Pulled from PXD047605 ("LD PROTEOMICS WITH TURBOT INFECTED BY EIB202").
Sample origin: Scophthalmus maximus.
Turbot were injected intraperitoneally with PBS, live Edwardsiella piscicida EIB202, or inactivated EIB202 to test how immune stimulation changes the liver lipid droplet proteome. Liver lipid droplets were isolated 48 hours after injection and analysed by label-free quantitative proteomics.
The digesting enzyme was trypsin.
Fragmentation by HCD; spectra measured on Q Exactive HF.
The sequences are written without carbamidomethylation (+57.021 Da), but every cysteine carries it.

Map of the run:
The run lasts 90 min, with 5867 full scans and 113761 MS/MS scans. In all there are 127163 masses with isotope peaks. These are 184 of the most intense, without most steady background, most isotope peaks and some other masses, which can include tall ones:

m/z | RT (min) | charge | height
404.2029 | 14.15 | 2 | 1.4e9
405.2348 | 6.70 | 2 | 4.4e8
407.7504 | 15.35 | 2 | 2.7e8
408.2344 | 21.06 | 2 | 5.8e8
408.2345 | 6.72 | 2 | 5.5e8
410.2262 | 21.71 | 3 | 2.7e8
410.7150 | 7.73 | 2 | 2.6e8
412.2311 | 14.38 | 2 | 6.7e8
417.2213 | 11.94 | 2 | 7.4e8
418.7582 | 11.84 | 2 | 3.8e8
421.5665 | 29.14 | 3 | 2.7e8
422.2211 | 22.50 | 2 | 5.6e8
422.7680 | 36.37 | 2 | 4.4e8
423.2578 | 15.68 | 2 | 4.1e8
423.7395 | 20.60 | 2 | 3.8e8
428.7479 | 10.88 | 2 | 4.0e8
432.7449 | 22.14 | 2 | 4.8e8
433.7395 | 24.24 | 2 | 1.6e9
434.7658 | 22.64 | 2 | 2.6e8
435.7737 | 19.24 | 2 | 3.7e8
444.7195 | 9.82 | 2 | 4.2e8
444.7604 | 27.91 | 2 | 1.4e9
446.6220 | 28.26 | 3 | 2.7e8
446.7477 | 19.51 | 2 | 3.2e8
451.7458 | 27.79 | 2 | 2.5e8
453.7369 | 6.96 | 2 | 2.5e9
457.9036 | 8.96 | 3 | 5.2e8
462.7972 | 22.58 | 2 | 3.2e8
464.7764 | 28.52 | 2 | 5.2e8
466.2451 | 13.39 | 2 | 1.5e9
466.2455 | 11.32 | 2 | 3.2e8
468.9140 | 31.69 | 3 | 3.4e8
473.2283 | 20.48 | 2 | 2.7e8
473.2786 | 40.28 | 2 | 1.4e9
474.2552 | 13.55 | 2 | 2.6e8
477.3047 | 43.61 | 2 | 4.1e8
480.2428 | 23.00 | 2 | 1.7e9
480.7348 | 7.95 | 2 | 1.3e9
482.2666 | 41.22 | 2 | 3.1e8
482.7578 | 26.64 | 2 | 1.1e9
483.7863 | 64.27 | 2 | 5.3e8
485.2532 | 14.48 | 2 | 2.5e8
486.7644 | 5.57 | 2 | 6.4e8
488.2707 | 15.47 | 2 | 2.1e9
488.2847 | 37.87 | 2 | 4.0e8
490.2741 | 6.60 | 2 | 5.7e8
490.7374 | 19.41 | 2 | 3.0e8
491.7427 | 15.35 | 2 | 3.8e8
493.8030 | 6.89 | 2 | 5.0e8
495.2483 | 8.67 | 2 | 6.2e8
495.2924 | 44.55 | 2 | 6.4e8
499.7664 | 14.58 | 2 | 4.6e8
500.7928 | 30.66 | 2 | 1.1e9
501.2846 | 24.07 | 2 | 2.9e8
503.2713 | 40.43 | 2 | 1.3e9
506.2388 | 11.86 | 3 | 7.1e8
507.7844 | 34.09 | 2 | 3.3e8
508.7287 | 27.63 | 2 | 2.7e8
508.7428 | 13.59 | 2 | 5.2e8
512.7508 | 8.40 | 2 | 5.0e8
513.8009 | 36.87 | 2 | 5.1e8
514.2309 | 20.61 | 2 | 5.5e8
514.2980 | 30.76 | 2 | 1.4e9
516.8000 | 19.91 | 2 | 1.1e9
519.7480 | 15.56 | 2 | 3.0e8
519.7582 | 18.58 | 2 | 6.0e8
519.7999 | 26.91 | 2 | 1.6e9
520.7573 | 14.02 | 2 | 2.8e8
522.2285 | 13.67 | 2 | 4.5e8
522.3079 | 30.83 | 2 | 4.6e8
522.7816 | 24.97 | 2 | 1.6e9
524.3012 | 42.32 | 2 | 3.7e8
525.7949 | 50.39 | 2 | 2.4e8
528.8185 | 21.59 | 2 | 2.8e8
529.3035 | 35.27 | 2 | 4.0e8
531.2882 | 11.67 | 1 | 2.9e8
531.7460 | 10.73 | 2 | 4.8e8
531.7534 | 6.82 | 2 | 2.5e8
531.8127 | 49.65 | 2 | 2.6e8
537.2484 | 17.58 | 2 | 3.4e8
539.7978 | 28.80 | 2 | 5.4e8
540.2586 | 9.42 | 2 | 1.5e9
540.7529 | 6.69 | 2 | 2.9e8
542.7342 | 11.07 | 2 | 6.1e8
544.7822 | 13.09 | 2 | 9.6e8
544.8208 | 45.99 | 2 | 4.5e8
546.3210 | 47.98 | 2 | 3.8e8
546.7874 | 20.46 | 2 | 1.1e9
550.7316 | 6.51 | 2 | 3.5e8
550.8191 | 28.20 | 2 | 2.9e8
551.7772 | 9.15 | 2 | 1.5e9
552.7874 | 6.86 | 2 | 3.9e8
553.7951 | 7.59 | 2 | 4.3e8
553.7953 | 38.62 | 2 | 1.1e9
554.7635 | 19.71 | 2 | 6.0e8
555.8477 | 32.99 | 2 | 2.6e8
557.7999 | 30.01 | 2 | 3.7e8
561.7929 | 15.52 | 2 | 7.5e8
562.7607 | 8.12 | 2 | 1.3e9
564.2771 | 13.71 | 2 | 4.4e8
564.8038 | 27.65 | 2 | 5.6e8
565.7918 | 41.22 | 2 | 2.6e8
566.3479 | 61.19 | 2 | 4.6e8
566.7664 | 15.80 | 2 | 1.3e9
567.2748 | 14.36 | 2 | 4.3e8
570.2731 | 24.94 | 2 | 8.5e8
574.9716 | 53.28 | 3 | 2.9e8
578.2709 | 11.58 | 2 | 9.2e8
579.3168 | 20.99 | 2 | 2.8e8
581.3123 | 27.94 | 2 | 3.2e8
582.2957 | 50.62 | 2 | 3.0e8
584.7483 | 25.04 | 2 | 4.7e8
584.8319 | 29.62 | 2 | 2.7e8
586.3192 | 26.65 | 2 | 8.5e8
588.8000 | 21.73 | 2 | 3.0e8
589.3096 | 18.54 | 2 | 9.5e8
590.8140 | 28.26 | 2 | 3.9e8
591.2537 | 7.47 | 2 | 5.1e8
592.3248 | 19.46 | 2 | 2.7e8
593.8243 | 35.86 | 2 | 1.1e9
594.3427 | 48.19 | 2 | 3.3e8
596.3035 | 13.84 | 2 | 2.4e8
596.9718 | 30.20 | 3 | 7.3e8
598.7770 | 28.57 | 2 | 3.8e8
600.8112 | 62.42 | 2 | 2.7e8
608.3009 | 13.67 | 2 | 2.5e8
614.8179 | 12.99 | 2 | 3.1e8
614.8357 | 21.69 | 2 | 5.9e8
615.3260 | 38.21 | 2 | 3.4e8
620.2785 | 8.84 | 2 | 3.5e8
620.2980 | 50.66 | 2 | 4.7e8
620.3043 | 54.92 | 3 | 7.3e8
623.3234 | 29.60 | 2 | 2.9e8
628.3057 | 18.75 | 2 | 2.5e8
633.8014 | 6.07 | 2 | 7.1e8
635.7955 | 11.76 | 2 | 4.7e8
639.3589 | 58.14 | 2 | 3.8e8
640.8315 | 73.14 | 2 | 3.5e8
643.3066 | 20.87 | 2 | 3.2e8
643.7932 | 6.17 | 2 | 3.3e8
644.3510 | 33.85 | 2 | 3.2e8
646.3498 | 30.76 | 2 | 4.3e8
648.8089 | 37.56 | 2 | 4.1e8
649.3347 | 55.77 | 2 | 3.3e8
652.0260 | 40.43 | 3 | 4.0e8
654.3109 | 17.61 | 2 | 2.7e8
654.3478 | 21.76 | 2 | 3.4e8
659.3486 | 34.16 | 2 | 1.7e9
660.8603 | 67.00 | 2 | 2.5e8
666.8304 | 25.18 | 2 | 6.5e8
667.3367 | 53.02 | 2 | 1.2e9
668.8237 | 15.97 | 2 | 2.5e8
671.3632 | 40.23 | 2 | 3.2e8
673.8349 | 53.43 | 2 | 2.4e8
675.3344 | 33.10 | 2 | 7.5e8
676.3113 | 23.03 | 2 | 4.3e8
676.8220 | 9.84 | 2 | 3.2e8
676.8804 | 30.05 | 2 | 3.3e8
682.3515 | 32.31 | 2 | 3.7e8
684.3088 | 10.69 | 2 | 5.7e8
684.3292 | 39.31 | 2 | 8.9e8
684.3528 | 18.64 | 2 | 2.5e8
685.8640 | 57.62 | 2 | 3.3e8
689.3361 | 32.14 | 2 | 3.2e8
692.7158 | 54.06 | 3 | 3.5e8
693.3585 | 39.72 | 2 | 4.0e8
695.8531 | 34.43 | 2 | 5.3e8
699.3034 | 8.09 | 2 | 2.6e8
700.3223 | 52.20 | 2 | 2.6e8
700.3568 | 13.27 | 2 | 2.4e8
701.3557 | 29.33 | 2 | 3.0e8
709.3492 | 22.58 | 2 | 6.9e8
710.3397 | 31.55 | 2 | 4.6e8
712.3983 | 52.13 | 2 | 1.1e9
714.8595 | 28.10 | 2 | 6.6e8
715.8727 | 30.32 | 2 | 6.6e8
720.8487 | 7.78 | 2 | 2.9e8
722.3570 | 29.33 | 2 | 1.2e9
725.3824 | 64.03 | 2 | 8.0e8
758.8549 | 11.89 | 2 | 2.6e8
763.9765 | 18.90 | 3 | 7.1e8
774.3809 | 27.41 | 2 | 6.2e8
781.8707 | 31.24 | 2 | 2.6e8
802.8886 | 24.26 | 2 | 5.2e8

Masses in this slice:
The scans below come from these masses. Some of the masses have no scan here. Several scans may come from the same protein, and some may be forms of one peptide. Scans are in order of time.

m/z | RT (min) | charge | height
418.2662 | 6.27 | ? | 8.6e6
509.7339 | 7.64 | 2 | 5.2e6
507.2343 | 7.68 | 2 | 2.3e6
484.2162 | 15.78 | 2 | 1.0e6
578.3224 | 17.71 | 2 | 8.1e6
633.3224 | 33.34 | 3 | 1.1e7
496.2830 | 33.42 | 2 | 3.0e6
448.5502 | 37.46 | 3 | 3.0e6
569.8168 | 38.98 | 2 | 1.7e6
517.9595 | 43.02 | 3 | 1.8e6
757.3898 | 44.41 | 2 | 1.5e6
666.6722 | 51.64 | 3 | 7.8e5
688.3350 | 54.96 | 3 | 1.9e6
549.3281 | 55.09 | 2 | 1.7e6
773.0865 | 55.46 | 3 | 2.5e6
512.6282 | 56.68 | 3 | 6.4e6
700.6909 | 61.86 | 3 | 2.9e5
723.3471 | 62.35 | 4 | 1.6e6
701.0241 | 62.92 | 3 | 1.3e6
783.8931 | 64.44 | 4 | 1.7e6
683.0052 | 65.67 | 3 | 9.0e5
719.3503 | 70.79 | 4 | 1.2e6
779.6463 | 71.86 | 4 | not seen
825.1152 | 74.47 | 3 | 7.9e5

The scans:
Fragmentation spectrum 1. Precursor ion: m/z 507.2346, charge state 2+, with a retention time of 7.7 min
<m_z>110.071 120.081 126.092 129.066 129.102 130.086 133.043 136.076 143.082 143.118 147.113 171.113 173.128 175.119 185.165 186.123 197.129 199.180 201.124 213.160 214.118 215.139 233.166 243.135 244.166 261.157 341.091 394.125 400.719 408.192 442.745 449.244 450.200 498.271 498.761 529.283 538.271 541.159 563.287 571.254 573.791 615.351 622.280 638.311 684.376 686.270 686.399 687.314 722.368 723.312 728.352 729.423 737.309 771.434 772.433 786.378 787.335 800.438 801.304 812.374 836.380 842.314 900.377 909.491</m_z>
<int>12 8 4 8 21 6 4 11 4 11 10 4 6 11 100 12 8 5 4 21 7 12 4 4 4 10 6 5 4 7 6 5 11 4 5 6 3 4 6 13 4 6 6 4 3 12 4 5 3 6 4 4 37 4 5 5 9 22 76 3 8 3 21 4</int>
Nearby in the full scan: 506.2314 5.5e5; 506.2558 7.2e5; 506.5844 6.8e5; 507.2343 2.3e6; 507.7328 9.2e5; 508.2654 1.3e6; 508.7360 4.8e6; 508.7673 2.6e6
Ranking:
1. LVDDYM[+15.9949]NK - confident
Source protein: S-(hydroxymethyl)glutathione dehydrogenase (SMAX5B_018934, A0A2U9C806)
Explained peaks: {"185.165": "a(2)", "801.304": "y(6)", "737.309": "y(6)-CH4SO", "213.160": "b(2)", "129.102": "y(1)-H2O", "900.377": "y(7)", "571.254": "y(4)", "136.076": "immonium Y", "261.157": "y(2)", "147.113": "y(1)", "836.380": "y(7)-CH4SO", "408.192": "y(3)", "130.086": "y(1)-NH3", "622.280": "y(5)-CH4SO", "394.125": "int DDY", "541.159": "int DDYM[+15.9949]"}

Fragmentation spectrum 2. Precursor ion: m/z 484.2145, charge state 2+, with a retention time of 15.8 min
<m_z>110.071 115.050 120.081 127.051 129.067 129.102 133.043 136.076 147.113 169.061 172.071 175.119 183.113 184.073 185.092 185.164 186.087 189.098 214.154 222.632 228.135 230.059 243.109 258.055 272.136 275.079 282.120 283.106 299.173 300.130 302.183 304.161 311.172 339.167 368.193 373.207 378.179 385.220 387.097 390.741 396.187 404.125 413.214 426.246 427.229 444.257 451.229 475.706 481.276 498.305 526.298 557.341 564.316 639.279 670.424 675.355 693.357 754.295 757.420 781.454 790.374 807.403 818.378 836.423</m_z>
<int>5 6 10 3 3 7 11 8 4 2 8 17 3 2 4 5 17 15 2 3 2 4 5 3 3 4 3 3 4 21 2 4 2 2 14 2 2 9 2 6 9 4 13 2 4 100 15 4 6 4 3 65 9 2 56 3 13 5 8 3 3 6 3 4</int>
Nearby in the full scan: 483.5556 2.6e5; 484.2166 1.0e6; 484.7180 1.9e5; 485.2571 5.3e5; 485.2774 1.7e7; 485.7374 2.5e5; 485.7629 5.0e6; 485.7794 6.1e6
Ranking:
1. CNELFER - fairly confident
Source protein: Calpain-5-like (F2P81_017372, A0A6A4SHK7)
Explained peaks: {"175.119": "y(1)", "451.229": "y(3)", "693.357": "y(5)", "133.043": "a(1)", "120.081": "immonium F", "564.316": "y(4)", "807.403": "y(6)", "304.161": "y(2)", "275.079": "b(2)", "475.706": "precursor-NH3++", "404.125": "b(3)", "258.055": "b(2)-NH3", "675.355": "y(5)-H2O", "790.374": "y(6)-NH3", "387.097": "b(3)-NH3"}

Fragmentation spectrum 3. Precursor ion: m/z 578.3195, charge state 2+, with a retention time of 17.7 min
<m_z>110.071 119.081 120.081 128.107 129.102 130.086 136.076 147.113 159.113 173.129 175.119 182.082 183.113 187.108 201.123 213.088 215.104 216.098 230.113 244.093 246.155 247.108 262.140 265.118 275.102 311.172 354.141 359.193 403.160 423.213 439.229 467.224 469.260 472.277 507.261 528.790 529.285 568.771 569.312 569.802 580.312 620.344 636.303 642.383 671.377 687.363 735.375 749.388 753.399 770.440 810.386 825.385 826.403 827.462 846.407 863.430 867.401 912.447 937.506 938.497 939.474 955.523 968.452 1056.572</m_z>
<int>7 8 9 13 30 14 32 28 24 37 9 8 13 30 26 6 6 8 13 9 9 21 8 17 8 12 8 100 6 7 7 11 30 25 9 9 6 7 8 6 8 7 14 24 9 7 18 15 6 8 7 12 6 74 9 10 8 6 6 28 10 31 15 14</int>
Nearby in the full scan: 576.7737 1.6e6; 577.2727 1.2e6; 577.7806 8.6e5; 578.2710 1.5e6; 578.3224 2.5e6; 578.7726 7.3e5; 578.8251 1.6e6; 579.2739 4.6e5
Ranking:
1. VTQGQGLLPDK - confident
Source protein: S-(hydroxymethyl)glutathione dehydrogenase (SMAX5B_018934, A0A2U9C806)
Explained peaks: {"359.193": "y(3)", "827.462": "y(8)", "173.129": "a(2)", "955.523": "y(9)", "469.260": "y(9)-H2O++", "129.102": "y(1)-H2O", "938.497": "y(9)-NH3", "147.113": "y(1)", "201.123": "b(2)", "472.277": "y(4)", "642.383": "y(6)", "130.086": "y(1)-NH3", "1056.572": "y(10)", "183.113": "b(2)-H2O", "230.113": "int TQ", "311.172": "b(3)-H2O", "528.790": "y(10)++", "569.312": "precursor-H2O++", "262.140": "y(2)", "770.440": "y(7)", "937.506": "y(9)-H2O", "213.088": "int PD"}

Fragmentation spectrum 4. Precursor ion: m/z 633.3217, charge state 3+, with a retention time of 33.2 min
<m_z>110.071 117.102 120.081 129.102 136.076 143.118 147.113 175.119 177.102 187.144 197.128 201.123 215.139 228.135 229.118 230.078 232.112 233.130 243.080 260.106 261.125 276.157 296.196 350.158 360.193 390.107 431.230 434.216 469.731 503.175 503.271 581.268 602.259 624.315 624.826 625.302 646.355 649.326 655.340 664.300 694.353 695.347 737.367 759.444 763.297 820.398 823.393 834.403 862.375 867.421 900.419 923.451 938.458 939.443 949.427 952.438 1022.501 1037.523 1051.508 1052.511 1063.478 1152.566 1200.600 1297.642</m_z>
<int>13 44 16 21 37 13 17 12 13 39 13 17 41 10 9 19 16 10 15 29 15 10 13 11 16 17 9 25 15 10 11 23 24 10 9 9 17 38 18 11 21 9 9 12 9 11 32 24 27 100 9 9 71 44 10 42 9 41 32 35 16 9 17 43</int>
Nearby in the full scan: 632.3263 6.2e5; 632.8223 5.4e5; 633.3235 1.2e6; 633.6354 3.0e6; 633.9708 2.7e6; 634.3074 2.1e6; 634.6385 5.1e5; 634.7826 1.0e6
Ranking: not identified

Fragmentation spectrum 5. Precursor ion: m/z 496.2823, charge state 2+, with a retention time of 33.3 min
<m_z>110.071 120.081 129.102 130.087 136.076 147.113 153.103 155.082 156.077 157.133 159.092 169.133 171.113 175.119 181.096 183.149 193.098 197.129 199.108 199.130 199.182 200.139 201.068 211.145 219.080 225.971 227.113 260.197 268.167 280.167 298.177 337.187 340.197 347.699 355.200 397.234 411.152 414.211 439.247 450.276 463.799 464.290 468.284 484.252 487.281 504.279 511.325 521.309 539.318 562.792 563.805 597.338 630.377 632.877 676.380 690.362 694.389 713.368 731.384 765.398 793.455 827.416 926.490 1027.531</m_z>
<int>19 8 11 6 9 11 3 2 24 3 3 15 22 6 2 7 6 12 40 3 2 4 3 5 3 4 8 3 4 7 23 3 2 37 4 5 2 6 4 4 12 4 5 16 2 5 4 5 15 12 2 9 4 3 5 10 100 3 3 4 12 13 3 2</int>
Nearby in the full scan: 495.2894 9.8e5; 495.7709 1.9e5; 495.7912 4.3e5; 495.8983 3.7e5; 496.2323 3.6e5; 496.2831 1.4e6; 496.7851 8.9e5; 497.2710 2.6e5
Ranking:
1. TPVPLGSLAH - confident
Source protein: 3-hydroxyisobutyrate dehydrogenase (SMAX5B_009621, A0A2U9CZC6)
Explained peaks: {"694.389": "y(7)", "199.108": "b(2)", "347.699": "y(7)++", "156.077": "y(1)", "298.177": "b(3)", "171.113": "a(2)", "110.071": "immonium H", "484.252": "y(5)", "169.133": "int PV-CO", "539.318": "int PLGSLA", "793.455": "y(8)", "197.129": "int PV", "597.338": "y(6)", "227.113": "y(2)", "183.149": "int PL-CO", "280.167": "b(3)-H2O", "468.284": "int PLGSL", "397.234": "y(8)++", "676.380": "y(7)-H2O", "211.145": "int PL", "464.290": "int PVPLG", "355.200": "int PLGS", "268.167": "int PLG", "181.096": "b(2)-H2O", "340.197": "y(3)", "487.281": "precursor-H2O++"}

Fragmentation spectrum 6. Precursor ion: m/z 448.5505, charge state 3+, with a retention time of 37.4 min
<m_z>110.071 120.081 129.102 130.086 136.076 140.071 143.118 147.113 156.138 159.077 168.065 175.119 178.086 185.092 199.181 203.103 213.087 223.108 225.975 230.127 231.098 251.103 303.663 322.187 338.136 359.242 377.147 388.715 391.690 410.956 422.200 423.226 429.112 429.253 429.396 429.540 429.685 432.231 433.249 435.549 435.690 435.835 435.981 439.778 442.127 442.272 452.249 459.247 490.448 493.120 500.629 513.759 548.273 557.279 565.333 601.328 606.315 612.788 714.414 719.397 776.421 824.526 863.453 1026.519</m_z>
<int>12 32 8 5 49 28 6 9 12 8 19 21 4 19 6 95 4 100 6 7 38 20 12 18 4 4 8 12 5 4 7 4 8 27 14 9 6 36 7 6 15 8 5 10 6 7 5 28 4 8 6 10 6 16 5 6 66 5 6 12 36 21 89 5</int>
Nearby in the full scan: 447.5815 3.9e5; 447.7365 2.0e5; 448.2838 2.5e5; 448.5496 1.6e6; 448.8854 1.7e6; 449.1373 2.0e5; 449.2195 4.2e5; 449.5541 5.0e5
Ranking:
1. TESYSGIFHFR - confident
Source protein: Calpain-5-like (F2P81_017372, A0A6A4SHK7)
Explained peaks: {"223.108": "int SY-CO", "203.103": "a(2)", "863.453": "y(7)", "606.315": "y(4)", "136.076": "immonium Y", "231.098": "b(2)", "432.231": "y(7)++", "776.421": "y(6)", "120.081": "immonium F", "459.247": "y(3)", "175.119": "y(1)", "251.103": "int SY", "322.187": "y(2)", "557.279": "y(9)++", "719.397": "y(5)", "110.071": "immonium H", "388.715": "y(6)++", "303.663": "y(4)++", "513.759": "y(8)++", "230.127": "y(3)++", "548.273": "y(9)-H2O++", "1026.519": "y(8)", "612.788": "y(10)-H2O++", "213.087": "b(2)-H2O", "338.136": "int SYS", "423.226": "y(7)-H2O++"}

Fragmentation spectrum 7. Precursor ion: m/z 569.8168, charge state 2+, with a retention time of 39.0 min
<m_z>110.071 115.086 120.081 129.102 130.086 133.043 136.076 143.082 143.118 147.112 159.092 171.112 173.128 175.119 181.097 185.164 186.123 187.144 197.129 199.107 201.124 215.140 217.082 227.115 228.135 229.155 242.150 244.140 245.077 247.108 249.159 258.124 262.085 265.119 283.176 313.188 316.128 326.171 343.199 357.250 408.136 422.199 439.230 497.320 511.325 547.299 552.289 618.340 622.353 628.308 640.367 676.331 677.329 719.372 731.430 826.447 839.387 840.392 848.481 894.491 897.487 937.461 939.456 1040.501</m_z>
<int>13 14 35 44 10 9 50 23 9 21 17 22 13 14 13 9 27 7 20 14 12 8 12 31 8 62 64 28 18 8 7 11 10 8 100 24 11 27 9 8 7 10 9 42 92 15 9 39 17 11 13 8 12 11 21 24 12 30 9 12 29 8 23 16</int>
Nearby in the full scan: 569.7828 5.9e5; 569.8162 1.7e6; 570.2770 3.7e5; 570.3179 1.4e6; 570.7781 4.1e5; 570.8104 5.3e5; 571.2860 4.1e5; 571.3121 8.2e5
Ranking:
1. AAVAWEPGKPL - confident
Source protein: S-(hydroxymethyl)glutathione dehydrogenase (SMAX5B_018934, A0A2U9C806)
Explained peaks: {"283.176": "int PGK", "511.325": "y(5)", "242.150": "b(3)", "229.155": "y(2)", "897.487": "y(8)", "826.447": "y(7)", "313.188": "b(4)", "143.082": "b(2)", "159.092": "immonium W", "622.353": "y(6)-H2O", "115.086": "a(2)", "640.367": "y(6)", "628.308": "b(6)", "357.250": "y(3)"}

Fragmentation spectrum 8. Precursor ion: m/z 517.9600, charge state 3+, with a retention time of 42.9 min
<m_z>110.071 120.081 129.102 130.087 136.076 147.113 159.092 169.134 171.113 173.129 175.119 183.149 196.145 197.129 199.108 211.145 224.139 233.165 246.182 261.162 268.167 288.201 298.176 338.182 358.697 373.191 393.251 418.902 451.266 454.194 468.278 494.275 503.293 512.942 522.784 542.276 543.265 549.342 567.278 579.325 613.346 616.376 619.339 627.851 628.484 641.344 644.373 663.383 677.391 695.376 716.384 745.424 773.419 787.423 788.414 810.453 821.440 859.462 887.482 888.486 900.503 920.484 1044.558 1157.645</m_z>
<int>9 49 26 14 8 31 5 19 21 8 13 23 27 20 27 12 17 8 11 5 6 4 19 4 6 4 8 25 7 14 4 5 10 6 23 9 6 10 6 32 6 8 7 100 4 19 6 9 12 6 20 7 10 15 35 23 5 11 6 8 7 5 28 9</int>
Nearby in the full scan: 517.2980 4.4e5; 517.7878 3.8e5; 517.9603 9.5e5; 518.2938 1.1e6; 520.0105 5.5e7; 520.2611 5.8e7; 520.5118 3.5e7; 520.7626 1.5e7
Against scan 5, the neutral mass is about 560.31 Da heavier. Recurring here: scan 5's b(2) and b(3). Shifted by that mass: scan 5's y(1) to 716.384 (y(5) here), y(2) to 787.423 (y(6) here), y(3) to 900.503 (y(7) here), y(5) to 1044.558 (y(9) here), y(6) to 1157.645 (y(10) here).
Ranking:
1. TPVPLGSLAHQIYR - confident
Source protein: a variant or close relative of 3-hydroxyisobutyrate dehydrogenase (SMAX5B_009621, A0A2U9CZC6)
Explained peaks: {"627.851": "y(11)++", "579.325": "y(4)", "1044.558": "y(9)", "199.108": "b(2)", "418.902": "y(11)+++", "183.149": "int PL-CO", "522.784": "y(9)++", "171.113": "a(2)", "716.384": "y(5)", "197.129": "int PV", "298.176": "b(3)", "169.134": "int PV-CO", "787.423": "y(6)", "175.119": "y(1)", "211.145": "int PL", "677.391": "y(12)++", "110.071": "immonium H", "542.276": "int HQIY", "1157.645": "y(10)", "136.076": "immonium Y", "619.339": "y(11)-NH3++", "900.503": "y(7)", "451.266": "y(3)", "358.697": "y(5)++", "268.167": "int PLG", "494.275": "y(8)++", "468.278": "int PLGSL", "338.182": "y(2)"}

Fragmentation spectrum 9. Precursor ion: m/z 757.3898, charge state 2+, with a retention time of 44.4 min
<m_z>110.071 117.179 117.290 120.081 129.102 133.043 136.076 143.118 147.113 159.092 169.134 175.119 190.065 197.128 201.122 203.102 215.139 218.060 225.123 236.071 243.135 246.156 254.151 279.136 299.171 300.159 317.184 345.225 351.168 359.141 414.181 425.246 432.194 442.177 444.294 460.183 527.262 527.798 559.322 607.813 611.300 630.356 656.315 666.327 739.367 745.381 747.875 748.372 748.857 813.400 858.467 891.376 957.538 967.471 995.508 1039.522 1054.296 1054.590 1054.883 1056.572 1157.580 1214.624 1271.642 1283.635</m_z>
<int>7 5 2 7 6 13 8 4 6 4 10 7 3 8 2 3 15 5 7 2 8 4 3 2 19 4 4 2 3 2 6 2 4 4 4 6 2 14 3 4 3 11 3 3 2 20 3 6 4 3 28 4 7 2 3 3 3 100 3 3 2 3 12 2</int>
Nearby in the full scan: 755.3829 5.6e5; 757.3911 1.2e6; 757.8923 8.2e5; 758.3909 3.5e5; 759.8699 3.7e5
Ranking:
1. ELGCPVIDADVVAR - confident
Source protein: Dephospho-CoA kinase domain-containing protein (dcakd, A0A2U9CPV1)
Explained peaks: {"1054.590": "y(10)", "858.467": "y(8)", "745.381": "y(7)", "215.139": "a(2)", "527.798": "y(10)++", "133.043": "immonium C(cam)", "1271.642": "y(12)", "630.356": "y(6)", "169.134": "int PV-CO", "243.135": "b(2)", "197.128": "int PV", "957.538": "y(9)", "175.119": "y(1)", "225.123": "b(2)-H2O", "460.183": "b(4)", "414.181": "int GCPV", "218.060": "int GC", "300.159": "b(3)", "442.177": "b(4)-H2O", "444.294": "y(4)", "432.194": "a(4)", "246.156": "y(2)", "607.813": "y(11)++", "656.315": "b(6)", "1214.624": "y(11)", "190.065": "int GC-CO", "559.322": "y(5)", "611.300": "int PVIDAD", "345.225": "y(3)"}

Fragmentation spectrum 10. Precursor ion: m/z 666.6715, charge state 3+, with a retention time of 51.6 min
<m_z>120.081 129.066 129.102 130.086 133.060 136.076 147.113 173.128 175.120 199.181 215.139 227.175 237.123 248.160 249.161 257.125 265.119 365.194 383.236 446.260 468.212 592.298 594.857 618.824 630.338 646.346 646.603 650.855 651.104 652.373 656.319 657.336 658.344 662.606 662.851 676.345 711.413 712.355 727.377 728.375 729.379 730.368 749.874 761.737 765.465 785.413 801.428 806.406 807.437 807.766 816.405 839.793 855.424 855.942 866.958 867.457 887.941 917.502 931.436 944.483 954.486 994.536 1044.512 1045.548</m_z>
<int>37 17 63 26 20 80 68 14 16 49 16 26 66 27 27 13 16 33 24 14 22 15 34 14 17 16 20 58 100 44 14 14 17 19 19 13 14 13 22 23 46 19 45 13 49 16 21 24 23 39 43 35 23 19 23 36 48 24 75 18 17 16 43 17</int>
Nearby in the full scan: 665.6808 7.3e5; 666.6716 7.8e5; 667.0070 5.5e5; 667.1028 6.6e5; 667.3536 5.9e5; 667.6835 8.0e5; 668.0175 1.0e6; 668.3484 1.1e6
Ranking:
1. ELQDLGAQVLDSPADVAEK - fairly confident
Source protein: 3-hydroxyisobutyrate dehydrogenase (SMAX5B_009621, A0A2U9CZC6)
Explained peaks: {"931.436": "y(9)", "147.113": "y(1)", "129.102": "y(1)-H2O", "729.379": "y(7)", "816.405": "y(8)", "1044.512": "y(10)", "365.194": "y(7)++", "130.086": "y(1)-NH3", "855.424": "b(8)", "468.212": "b(4)-H2O", "662.851": "y(13)-H2O++", "954.486": "b(9)", "215.139": "a(2)", "656.319": "b(6)", "446.260": "y(4)", "712.355": "y(7)-NH3", "257.125": "int GAQ"}

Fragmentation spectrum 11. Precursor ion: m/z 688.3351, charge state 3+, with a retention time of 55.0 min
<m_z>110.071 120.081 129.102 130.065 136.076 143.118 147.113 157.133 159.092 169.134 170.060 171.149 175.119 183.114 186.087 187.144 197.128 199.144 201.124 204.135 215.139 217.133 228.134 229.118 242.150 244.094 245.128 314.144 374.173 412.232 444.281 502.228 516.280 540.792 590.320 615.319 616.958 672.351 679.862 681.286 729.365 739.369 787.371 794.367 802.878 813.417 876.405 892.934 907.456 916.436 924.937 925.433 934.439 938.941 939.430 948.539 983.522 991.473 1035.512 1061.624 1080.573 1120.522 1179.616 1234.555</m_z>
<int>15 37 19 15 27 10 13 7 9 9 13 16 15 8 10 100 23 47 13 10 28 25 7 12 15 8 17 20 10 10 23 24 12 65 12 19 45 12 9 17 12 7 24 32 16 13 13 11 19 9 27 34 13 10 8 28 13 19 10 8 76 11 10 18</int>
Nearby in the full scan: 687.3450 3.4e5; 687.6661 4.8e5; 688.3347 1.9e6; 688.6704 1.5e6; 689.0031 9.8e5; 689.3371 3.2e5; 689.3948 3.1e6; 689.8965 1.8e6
Ranking:
1. TLPFEQINEGFDLM[+15.9949]HAGK - confident
Source protein: S-(hydroxymethyl)glutathione dehydrogenase (SMAX5B_018934, A0A2U9C806)
Explained peaks: {"187.144": "a(2)", "616.958": "y(16)+++", "120.081": "immonium F", "925.433": "y(16)++ isotope", "794.367": "y(14)-NH3++", "215.139": "b(2)", "924.937": "y(16)++", "502.228": "int PFEQ", "787.371": "y(7)", "197.128": "b(2)-H2O", "991.473": "y(9)", "129.102": "y(1)-H2O", "615.319": "int PFEQI", "1234.555": "y(11)", "802.878": "y(14)++", "110.071": "immonium H", "147.113": "y(1)", "876.405": "y(15)++", "934.439": "y(8)", "672.351": "y(6)", "892.934": "y(16)-CH4SO++", "1120.522": "y(10)", "374.173": "int PFE", "204.135": "y(2)", "412.232": "y(4)", "916.436": "y(8)-H2O"}

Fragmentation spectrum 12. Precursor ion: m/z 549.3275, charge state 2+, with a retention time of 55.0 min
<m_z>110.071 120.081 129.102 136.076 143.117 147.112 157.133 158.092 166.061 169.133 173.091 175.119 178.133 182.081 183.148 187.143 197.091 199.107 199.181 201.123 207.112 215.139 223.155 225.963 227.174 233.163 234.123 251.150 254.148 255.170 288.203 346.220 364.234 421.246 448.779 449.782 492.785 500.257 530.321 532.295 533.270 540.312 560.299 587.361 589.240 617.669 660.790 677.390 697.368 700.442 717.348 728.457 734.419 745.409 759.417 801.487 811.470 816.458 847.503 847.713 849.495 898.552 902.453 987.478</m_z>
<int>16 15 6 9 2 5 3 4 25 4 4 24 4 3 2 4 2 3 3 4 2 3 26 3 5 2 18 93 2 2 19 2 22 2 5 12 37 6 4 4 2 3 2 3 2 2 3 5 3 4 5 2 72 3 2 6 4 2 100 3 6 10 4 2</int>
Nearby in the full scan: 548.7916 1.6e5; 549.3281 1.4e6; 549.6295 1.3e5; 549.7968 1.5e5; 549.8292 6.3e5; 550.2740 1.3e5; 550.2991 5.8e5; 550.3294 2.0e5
Ranking:
1. LHIGFIEIR - confident
Source protein: Zgc:158803 (zgc:158803, A0A8D3ASG7)
Explained peaks: {"847.503": "y(7)", "251.150": "b(2)", "734.419": "y(6)", "492.785": "y(8)++", "223.155": "a(2)", "175.119": "y(1)", "364.234": "b(3)", "288.203": "y(2)", "110.071": "immonium H", "120.081": "immonium F", "158.092": "y(1)-NH3", "346.220": "b(3)-H2O"}

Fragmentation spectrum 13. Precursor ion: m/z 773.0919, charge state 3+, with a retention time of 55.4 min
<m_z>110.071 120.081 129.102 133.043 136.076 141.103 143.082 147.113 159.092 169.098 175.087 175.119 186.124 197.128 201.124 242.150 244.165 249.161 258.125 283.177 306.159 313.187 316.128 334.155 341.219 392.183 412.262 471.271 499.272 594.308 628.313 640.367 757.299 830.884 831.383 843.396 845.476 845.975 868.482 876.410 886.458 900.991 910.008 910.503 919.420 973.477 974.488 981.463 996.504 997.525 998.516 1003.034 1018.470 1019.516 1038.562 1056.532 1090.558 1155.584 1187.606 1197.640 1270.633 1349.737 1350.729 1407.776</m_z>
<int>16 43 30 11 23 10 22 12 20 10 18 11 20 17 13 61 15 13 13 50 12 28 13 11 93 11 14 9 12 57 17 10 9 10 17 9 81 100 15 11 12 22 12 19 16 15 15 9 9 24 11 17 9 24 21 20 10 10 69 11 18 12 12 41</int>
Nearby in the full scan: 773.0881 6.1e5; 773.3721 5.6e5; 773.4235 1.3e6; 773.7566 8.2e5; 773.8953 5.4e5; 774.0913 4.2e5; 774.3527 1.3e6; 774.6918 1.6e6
Relative to scan 7, the neutral mass is about 1178.63 Da heavier. Recurring here: that scan's b(2), b(3), b(4) and b(6). Moved by the same mass: that scan's y(2) to 1407.776 (y(13) here).
Ranking:
1. AAVAWEPGKPLSIEEVEVAPPK - fairly confident
Source protein: S-(hydroxymethyl)glutathione dehydrogenase (SMAX5B_018934, A0A2U9C806)
Explained peaks: {"845.975": "y(16)++ isotope", "341.219": "y(3)", "845.476": "y(16)++", "242.150": "b(3)", "283.177": "int PGK", "1407.776": "y(13)", "129.102": "y(1)-H2O", "313.187": "b(4)", "997.525": "y(9)", "143.082": "b(2)", "900.991": "y(17)-H2O++", "1038.562": "y(19)++", "159.092": "immonium W", "910.503": "y(17)++ isotope", "1003.034": "y(18)++", "628.313": "b(6)", "244.165": "y(2)", "868.482": "y(8)", "412.262": "y(4)", "147.113": "y(1)", "910.008": "y(17)++", "499.272": "b(5)", "1197.640": "y(11)", "640.367": "y(6)", "471.271": "a(5)"}

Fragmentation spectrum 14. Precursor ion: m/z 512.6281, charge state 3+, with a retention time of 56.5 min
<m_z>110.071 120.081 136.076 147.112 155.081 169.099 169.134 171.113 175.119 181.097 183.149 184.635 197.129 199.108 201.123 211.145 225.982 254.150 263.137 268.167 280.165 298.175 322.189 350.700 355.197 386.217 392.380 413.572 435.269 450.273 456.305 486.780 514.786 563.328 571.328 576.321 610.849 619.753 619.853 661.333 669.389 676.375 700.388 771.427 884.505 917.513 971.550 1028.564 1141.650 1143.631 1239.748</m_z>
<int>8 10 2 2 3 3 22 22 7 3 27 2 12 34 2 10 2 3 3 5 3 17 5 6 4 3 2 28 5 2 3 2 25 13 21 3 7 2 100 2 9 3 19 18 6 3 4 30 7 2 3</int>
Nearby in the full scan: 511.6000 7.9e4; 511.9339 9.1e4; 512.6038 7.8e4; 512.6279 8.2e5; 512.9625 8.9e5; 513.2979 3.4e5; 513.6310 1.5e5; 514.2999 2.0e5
Compared with scan 5, this peptide measures about 544.31 Da heavier. The peaks in common include scan 5's b(2) and b(3). Moved by the same mass: that scan's y(1) to 700.388 (y(5) here), y(2) to 771.427 (y(6) here), y(3) to 884.505 (y(7) here), y(5) to 1028.564 (y(9) here), y(6) to 1141.650 (y(10) here).
Ranking:
1. TPVPLGSLAHQIFR - confident
Source protein: 3-hydroxyisobutyrate dehydrogenase (SMAX5B_009621, A0A2U9CZC6)
Explained peaks: {"619.853": "y(11)++", "199.108": "b(2)", "1028.564": "y(9)", "413.572": "y(11)+++", "183.149": "int PL-CO", "514.786": "y(9)++", "171.113": "a(2)", "169.134": "int PV-CO", "571.328": "y(10)++", "700.388": "y(5)", "771.427": "y(6)", "298.175": "b(3)", "563.328": "y(4)", "197.129": "int PV", "120.081": "immonium F", "211.145": "int PL", "669.389": "y(12)++", "110.071": "immonium H", "610.849": "y(11)-H2O++", "175.119": "y(1)", "1141.650": "y(10)", "350.700": "y(5)++", "884.505": "y(7)", "322.189": "y(2)", "435.269": "y(3)", "268.167": "int PLG", "355.197": "int PLGS", "971.550": "y(8)", "280.165": "b(3)-H2O", "386.217": "y(6)++", "181.097": "b(2)-H2O", "201.123": "int SL"}

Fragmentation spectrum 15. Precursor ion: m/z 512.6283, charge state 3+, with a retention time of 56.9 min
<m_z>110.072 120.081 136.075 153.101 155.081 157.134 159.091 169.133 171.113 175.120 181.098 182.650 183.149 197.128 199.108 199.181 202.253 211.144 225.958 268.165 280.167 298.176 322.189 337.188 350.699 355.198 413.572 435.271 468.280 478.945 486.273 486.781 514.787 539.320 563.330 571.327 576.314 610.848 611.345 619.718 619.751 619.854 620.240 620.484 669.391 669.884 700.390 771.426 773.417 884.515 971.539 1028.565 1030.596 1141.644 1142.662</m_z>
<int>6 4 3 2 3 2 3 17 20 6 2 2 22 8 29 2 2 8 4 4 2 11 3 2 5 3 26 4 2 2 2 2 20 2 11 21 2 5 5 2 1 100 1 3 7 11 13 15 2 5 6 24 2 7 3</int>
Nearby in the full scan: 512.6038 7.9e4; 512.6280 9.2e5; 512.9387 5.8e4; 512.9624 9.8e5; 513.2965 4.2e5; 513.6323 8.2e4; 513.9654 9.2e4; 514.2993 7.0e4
Same precursor as scan 14 and at about the same time. The peaks in common include scan 14's y(8), y(9), y(9)++, y(10), y(10)++, y(11)++, y(11)+++ and y(12)++.
Ranking:
1. TPVPLGSLAHQIFR - confident
Source protein: 3-hydroxyisobutyrate dehydrogenase (SMAX5B_009621, A0A2U9CZC6)
Explained peaks: {"619.854": "y(11)++", "199.108": "b(2)", "413.572": "y(11)+++", "1028.565": "y(9)", "183.149": "int PL-CO", "571.327": "y(10)++", "171.113": "a(2)", "514.787": "y(9)++", "169.133": "int PV-CO", "771.426": "y(6)", "700.390": "y(5)", "298.176": "b(3)", "563.330": "y(4)", "211.144": "int PL", "197.128": "int PV", "669.391": "y(12)++", "1141.644": "y(10)", "971.539": "y(8)", "110.072": "immonium H", "175.120": "y(1)", "611.345": "y(11)-NH3++", "350.699": "y(5)++", "610.848": "y(11)-H2O++", "884.515": "y(7)", "268.165": "int PLG", "435.271": "y(3)", "120.081": "immonium F", "355.198": "int PLGS", "322.189": "y(2)", "280.167": "b(3)-H2O", "486.273": "y(8)++", "478.945": "y(13)+++", "468.280": "int PLGSL", "181.098": "b(2)-H2O", "539.320": "int PLGSLA"}

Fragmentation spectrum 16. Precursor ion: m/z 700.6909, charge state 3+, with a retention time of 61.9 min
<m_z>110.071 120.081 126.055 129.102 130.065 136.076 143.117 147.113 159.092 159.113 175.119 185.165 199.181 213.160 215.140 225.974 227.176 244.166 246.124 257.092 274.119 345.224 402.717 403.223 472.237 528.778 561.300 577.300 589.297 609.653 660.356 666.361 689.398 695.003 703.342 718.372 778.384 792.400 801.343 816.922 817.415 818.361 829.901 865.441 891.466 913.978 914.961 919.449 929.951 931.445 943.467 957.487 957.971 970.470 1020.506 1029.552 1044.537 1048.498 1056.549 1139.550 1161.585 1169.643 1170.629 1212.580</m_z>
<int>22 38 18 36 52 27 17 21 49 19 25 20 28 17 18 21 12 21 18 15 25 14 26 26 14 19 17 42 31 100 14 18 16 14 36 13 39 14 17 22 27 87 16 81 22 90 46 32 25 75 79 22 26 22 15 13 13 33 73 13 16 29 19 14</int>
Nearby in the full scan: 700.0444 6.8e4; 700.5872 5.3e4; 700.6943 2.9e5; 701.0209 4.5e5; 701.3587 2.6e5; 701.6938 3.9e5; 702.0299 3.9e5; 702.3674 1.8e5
Ranking:
1. IVYHFGPEILLDNGEIDR - fairly confident
Source protein: Dephospho-CoA kinase domain-containing protein (dcakd, A0A2U9CPV1)
Explained peaks: {"818.361": "y(7)", "943.467": "b(8)", "931.445": "y(8)", "1056.549": "b(9)", "120.081": "immonium F", "703.342": "y(6)", "589.297": "y(5)", "1169.643": "b(10)", "136.076": "immonium Y", "403.223": "y(3)", "175.119": "y(1)", "110.071": "immonium H", "185.165": "a(2)", "528.778": "b(9)++", "801.343": "y(7)-NH3", "213.160": "b(2)", "472.237": "b(8)++", "660.356": "b(5)", "1044.537": "y(9)"}

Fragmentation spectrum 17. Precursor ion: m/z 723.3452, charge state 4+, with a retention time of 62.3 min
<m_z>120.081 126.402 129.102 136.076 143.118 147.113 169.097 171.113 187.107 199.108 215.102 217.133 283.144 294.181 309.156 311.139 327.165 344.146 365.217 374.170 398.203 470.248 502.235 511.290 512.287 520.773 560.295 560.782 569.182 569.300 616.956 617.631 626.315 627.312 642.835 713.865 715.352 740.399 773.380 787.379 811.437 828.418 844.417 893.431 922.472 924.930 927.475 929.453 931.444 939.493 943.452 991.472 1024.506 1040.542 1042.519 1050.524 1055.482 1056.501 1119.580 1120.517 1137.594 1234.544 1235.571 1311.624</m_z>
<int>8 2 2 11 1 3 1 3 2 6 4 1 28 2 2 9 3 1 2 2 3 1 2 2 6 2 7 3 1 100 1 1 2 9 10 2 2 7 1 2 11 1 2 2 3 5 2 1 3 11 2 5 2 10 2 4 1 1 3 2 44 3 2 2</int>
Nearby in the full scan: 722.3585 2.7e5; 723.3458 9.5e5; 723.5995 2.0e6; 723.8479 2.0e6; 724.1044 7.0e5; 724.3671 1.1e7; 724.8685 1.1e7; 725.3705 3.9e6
Relative to scan 11, this peptide measures about 827.37 Da heavier. Recurring here: scan 11's y(1), y(7), y(9), y(10), y(11), y(16)++ and y(16)+++. Moved by the same mass: that scan's b(2) to 1042.519 (b(9) here).
Ranking:
1. VDEFVTHTLPFEQINEGFDLM[+15.9949]HAGK - fairly confident
Source protein: S-(hydroxymethyl)glutathione dehydrogenase (SMAX5B_018934, A0A2U9C806)
Explained peaks: {"120.081": "immonium F", "924.930": "y(16)++", "991.472": "y(9)", "215.102": "b(2)", "147.113": "y(1)", "1234.544": "y(11)", "187.107": "a(2)", "1042.519": "b(9)", "1024.506": "b(9)-H2O", "129.102": "y(1)-H2O", "787.379": "y(7)", "1120.517": "y(10)", "374.170": "y(10)+++", "616.956": "y(16)+++", "929.453": "b(8)", "344.146": "b(3)"}

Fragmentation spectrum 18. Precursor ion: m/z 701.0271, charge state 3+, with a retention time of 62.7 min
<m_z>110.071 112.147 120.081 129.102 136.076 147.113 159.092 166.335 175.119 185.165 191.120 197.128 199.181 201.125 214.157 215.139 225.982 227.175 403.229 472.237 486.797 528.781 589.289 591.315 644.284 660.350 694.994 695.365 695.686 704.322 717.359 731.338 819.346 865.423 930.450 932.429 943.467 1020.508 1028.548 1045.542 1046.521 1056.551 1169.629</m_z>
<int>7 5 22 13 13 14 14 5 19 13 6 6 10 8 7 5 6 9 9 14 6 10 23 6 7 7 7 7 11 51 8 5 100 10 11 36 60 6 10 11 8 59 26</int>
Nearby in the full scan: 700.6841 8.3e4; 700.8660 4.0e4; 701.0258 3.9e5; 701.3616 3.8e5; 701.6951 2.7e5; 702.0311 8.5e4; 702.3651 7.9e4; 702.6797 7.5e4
Relative to scan 16, the neutral mass is about 1.01 Da heavier. Shared peaks include that scan's b(8), b(8)++, b(9), b(9)++, b(10), y(1), y(3) and y(5).
Ranking:
1. IVYHFGPEILLDN[+0.9840]GEIDR - confident
Source protein: Dephospho-CoA kinase domain-containing protein (dcakd, A0A2U9CPV1)
Explained peaks: {"819.346": "y(7)", "943.467": "b(8)", "1056.551": "b(9)", "704.322": "y(6)", "932.429": "y(8)", "1169.629": "b(10)", "589.289": "y(5)", "120.081": "immonium F", "175.119": "y(1)", "472.237": "b(8)++", "136.076": "immonium Y", "185.165": "a(2)", "528.781": "b(9)++", "1028.548": "a(9)", "199.181": "int IL-CO", "227.175": "int IL", "403.229": "y(3)", "110.071": "immonium H", "660.350": "b(5)"}

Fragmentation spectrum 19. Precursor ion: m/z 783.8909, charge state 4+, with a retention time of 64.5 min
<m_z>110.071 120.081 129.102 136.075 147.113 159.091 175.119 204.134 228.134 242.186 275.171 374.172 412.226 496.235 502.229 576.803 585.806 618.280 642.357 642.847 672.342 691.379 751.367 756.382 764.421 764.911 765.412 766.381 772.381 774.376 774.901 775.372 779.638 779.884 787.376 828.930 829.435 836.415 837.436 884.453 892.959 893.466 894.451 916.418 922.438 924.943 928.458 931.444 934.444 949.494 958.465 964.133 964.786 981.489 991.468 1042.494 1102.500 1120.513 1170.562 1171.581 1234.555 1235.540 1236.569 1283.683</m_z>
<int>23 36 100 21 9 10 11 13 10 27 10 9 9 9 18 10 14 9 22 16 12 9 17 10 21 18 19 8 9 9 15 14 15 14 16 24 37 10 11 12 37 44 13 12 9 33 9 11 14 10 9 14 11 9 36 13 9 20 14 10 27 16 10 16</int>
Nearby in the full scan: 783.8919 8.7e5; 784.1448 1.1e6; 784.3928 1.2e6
Ranking:
1. LKVDEFVTHTLPFEQINEGFDLM[+15.9949]HAGK via the M+1 peak - leaning
2. LKVDEFVTHTLPFEQIN[+0.9840]EGFDLM[+15.9949]HAGK - doubtful
Source protein: S-(hydroxymethyl)glutathione dehydrogenase (SMAX5B_018934, A0A2U9C806)
Explained peaks, taking the likeliest candidate: {"129.102": "y(1)-H2O", "893.466": "b(15)++ isotope", "892.959": "b(15)++", "829.435": "b(14)++ isotope", "991.468": "y(9)", "120.081": "immonium F", "924.943": "y(16)++", "1234.555": "y(11)", "242.186": "b(2)", "828.930": "b(14)++", "110.071": "immonium H", "642.357": "b(11)++", "764.421": "b(13)++", "1120.513": "y(10)", "502.229": "int PFEQ", "787.376": "y(7)", "1283.683": "b(11)", "585.806": "b(10)++", "934.444": "y(8)", "964.133": "y(25)+++", "204.134": "y(2)", "884.453": "b(15)-NH3++", "916.418": "y(8)-H2O", "672.342": "y(6)", "228.134": "int IN", "949.494": "b(16)++", "275.171": "y(3)", "576.803": "b(10)-H2O++", "1102.500": "y(10)-H2O", "147.113": "y(1)", "496.235": "y(9)++", "412.226": "y(4)", "374.172": "y(10)+++", "981.489": "y(17)++"}

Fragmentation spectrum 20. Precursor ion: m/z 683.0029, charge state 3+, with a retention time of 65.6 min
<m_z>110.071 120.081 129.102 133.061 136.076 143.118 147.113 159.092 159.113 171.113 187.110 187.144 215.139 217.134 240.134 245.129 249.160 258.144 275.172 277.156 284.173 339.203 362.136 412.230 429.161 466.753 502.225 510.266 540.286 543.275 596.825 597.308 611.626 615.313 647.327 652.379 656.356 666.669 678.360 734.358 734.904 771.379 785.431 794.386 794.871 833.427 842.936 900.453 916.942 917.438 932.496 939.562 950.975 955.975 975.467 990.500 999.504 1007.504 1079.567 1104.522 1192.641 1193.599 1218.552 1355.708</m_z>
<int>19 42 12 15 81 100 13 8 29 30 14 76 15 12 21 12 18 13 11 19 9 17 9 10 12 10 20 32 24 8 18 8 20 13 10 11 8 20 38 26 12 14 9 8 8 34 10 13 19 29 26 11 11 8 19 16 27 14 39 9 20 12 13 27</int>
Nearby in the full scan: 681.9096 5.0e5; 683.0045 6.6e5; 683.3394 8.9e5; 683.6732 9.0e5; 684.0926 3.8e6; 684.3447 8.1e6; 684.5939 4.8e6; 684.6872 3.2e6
Compared with scan 11, the neutral mass is about 16.00 Da lighter. The peaks in common include scan 11's b(2), y(1) and y(4). Moved by the same mass: that scan's y(6) to 656.356, y(7) to 771.379, y(9) to 975.467, y(10) to 1104.522, y(11) to 1218.552.
Ranking:
1. TLPFEQINEGFDLMHAGK - confident
Source protein: S-(hydroxymethyl)glutathione dehydrogenase (SMAX5B_018934, A0A2U9C806)
Explained peaks: {"187.144": "a(2)", "120.081": "immonium F", "917.438": "y(16)++ isotope", "611.626": "y(16)+++", "502.225": "int PFEQ", "975.467": "y(9)", "110.071": "immonium H", "916.942": "y(16)++", "215.139": "b(2)", "187.110": "y(2)-NH3", "771.379": "y(7)", "900.453": "y(8)-H2O", "615.313": "int PFEQI", "258.144": "y(3)-NH3", "147.113": "y(1)", "1218.552": "y(11)", "129.102": "y(1)-H2O", "275.172": "y(3)", "412.230": "y(4)", "1104.522": "y(10)", "656.356": "y(6)", "543.275": "y(5)", "794.871": "y(14)++"}

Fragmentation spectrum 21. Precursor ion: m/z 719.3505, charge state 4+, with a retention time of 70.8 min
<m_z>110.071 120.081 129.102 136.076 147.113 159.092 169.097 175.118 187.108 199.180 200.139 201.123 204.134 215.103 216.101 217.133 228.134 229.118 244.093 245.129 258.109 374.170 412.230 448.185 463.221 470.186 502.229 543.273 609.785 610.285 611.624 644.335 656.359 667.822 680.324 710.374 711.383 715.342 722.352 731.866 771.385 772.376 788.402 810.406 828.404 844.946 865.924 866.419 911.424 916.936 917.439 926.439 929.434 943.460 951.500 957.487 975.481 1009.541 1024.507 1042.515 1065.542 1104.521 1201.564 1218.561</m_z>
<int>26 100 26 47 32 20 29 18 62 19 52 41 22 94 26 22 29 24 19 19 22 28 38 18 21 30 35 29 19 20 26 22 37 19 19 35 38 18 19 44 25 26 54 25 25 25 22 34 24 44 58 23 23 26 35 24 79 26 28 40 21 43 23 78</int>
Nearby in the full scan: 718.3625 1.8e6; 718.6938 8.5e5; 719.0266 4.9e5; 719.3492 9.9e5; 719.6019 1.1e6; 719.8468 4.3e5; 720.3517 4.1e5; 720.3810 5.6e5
Compared with scan 17, the neutral mass is about 15.98 Da lighter. The peaks in common include scan 17's b(2), b(8), b(9) and y(1). Moved by the same mass, divided by the ion's charge: scan 17's y(7) to 771.385, y(9) to 975.481, y(10) to 1104.521, y(11) to 1218.561, y(16)++ to 916.936.
Ranking:
1. VDEFVTHTLPFEQINEGFDLMHAGK - confident
Source protein: S-(hydroxymethyl)glutathione dehydrogenase (SMAX5B_018934, A0A2U9C806)
Explained peaks: {"120.081": "immonium F", "215.103": "b(2)", "975.481": "y(9)", "1218.561": "y(11)", "187.108": "a(2)", "917.439": "y(16)++ isotope", "200.139": "int IN-CO", "916.936": "y(16)++", "1104.521": "y(10)", "201.123": "int VT", "1042.515": "b(9)", "412.230": "y(4)", "656.359": "y(6)", "502.229": "int PFEQ", "147.113": "y(1)", "543.273": "y(5)", "228.134": "int IN", "374.170": "int PFE", "1024.507": "b(9)-H2O", "110.071": "immonium H", "772.376": "b(13)++", "129.102": "y(1)-H2O", "611.624": "y(16)+++", "771.385": "y(7)", "229.118": "int DL", "911.424": "b(8)-H2O", "929.434": "b(8)", "204.134": "y(2)", "217.133": "int PF-CO", "258.109": "int EQ", "610.285": "y(11)++ isotope", "245.129": "int PF", "244.093": "int NE", "609.785": "y(11)++", "448.185": "int NEGF"}

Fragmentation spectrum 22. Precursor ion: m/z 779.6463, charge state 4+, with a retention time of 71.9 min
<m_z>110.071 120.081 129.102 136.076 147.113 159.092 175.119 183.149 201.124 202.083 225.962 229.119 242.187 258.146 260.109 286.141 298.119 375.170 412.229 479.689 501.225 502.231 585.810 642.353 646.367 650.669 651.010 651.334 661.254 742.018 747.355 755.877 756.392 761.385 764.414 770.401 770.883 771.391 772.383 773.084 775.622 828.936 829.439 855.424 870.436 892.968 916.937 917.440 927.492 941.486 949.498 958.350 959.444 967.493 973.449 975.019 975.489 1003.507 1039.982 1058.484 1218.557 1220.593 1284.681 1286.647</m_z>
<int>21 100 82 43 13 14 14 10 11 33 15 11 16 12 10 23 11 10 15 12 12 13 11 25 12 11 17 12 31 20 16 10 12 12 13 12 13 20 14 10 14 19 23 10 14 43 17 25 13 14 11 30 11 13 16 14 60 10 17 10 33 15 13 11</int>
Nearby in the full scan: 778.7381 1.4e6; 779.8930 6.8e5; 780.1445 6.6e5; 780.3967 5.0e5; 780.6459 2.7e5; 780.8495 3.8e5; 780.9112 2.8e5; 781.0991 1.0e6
Relative to scan 21, this peptide measures about 241.18 Da heavier. The peaks in common include scan 21's y(1), y(4), y(7), y(11) and y(16)++. Moved by the same mass, divided by the ion's charge: scan 21's b(13)++ to 892.968 (b(15)++ here).
Ranking:
1. LKVDEFVTHTLPFEQINEGFDLMHAGK - fairly confident
Source protein: S-(hydroxymethyl)glutathione dehydrogenase (SMAX5B_018934, A0A2U9C806)
Explained peaks: {"120.081": "immonium F", "129.102": "y(1)-H2O", "892.968": "b(15)++", "1218.557": "y(11)", "917.440": "y(16)++ isotope", "642.353": "b(11)++", "829.439": "b(14)++ isotope", "110.071": "immonium H", "771.391": "y(7)", "828.936": "b(14)++", "916.937": "y(16)++", "242.187": "b(2)", "412.229": "y(4)", "502.231": "int PFEQ", "764.414": "b(13)++", "147.113": "y(1)", "258.146": "y(3)-NH3", "585.810": "b(10)++", "949.498": "b(16)++"}

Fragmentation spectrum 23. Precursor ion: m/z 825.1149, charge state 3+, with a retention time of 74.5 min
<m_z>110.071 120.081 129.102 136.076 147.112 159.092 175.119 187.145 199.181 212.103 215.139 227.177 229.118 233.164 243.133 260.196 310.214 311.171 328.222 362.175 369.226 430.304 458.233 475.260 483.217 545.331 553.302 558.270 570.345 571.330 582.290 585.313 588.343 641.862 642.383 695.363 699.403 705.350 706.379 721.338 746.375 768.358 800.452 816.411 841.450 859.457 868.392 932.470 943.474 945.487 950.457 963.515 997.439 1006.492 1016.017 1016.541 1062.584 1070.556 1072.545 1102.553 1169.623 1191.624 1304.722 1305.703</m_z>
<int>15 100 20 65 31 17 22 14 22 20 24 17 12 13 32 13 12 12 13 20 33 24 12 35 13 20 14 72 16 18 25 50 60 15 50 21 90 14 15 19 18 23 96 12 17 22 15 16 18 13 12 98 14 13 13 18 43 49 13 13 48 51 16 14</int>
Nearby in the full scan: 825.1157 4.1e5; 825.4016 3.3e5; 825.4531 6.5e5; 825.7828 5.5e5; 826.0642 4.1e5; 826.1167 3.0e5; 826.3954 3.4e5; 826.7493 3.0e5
Ranking:
1. IITM[+15.9949]LPSSPNVIEVYTGPN[+0.9840]GILK - confident
Source protein: 3-hydroxyisobutyrate dehydrogenase (SMAX5B_009621, A0A2U9CZC6)
Explained peaks: {"963.515": "y(9)", "800.452": "y(8)", "699.403": "y(7)", "136.076": "immonium Y", "588.343": "b(5)", "1191.624": "y(11)", "642.383": "y(6)", "1070.556": "b(10)", "1169.623": "b(11)", "1062.584": "y(10)", "475.260": "b(4)", "243.133": "int IE", "147.112": "y(1)", "582.290": "int PSSPNV", "430.304": "y(4)", "215.139": "int IT", "859.457": "b(8)", "199.181": "a(2)", "129.102": "y(1)-H2O", "362.175": "int ITM[+15.9949]", "545.331": "y(5)", "212.103": "int PN", "227.177": "b(2)", "841.450": "b(8)-H2O", "1304.722": "y(12)", "187.145": "y(3)++", "553.302": "int PNVIE", "260.196": "y(2)", "328.222": "b(3)", "483.217": "int PSSPN", "310.214": "b(3)-H2O", "311.171": "int PNV", "229.118": "int EV"}

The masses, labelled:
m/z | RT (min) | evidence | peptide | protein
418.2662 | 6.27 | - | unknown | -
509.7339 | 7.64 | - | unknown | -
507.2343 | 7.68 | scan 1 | LVDDYM[+15.9949]NK | S-(hydroxymethyl)glutathione dehydrogenase (A0A2U9C806)
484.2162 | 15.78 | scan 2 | CNELFER | Calpain-5-like (A0A6A4SHK7)
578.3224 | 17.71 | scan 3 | VTQGQGLLPDK | S-(hydroxymethyl)glutathione dehydrogenase (A0A2U9C806)
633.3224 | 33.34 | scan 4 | unknown | -
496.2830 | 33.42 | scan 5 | TPVPLGSLAH | 3-hydroxyisobutyrate dehydrogenase (A0A2U9CZC6)
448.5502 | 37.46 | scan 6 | TESYSGIFHFR | Calpain-5-like (A0A6A4SHK7)
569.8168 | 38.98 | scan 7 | AAVAWEPGKPL | S-(hydroxymethyl)glutathione dehydrogenase (A0A2U9C806)
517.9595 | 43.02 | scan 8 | TPVPLGSLAHQIYR | a variant or close relative of 3-hydroxyisobutyrate dehydrogenase (A0A2U9CZC6)
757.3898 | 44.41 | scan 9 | ELGCPVIDADVVAR | dcakd
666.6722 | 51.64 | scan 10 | ELQDLGAQVLDSPADVAEK | 3-hydroxyisobutyrate dehydrogenase (A0A2U9CZC6)
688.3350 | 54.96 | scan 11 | TLPFEQINEGFDLM[+15.9949]HAGK | S-(hydroxymethyl)glutathione dehydrogenase (A0A2U9C806)
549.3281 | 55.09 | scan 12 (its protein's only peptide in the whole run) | LHIGFIEIR | Zgc:158803 (A0A8D3ASG7) (rests on one peptide)
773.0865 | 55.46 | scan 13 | AAVAWEPGKPLSIEEVEVAPPK | S-(hydroxymethyl)glutathione dehydrogenase (A0A2U9C806)
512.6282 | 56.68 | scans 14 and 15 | TPVPLGSLAHQIFR | 3-hydroxyisobutyrate dehydrogenase (A0A2U9CZC6)
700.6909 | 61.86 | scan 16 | IVYHFGPEILLDNGEIDR | dcakd
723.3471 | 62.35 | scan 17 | VDEFVTHTLPFEQINEGFDLM[+15.9949]HAGK | S-(hydroxymethyl)glutathione dehydrogenase (A0A2U9C806)
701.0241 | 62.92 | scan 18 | IVYHFGPEILLDN[+0.9840]GEIDR | dcakd
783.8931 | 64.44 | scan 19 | LKVDEFVTHTLPFEQINEGFDLM[+15.9949]HAGK via the M+1 peak (uncertain) | S-(hydroxymethyl)glutathione dehydrogenase (A0A2U9C806)
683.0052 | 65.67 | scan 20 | TLPFEQINEGFDLMHAGK | S-(hydroxymethyl)glutathione dehydrogenase (A0A2U9C806)
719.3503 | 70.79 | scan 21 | VDEFVTHTLPFEQINEGFDLMHAGK | S-(hydroxymethyl)glutathione dehydrogenase (A0A2U9C806)
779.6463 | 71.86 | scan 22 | LKVDEFVTHTLPFEQINEGFDLMHAGK | S-(hydroxymethyl)glutathione dehydrogenase (A0A2U9C806)
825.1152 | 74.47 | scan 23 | IITM[+15.9949]LPSSPNVIEVYTGPN[+0.9840]GILK | 3-hydroxyisobutyrate dehydrogenase (A0A2U9CZC6)

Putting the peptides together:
- Scans 1, 3, 7, 11, 13, 17, 19, 20, 21 and 22: 7 peptides of S-(hydroxymethyl)glutathione dehydrogenase (SMAX5B_018934, A0A2U9C806). These scans cover residues 42-63, 148-158, 363-370 and 372-398 of its 406 residues.
- Scans 2 and 6: 2 peptides of Calpain-5-like (F2P81_017372, A0A6A4SHK7). These scans cover residues 214-224 and 311-317 of its 740 residues.
- Scans 5, 8, 10, 14, 15 and 23: 5 peptides of 3-hydroxyisobutyrate dehydrogenase (SMAX5B_009621, A0A2U9CZC6) or of its close relatives.
- Scans 9, 16 and 18: 2 peptides of Dephospho-CoA kinase domain-containing protein (dcakd, A0A2U9CPV1). These scans cover residues 23-36 and 49-66 of its 229 residues.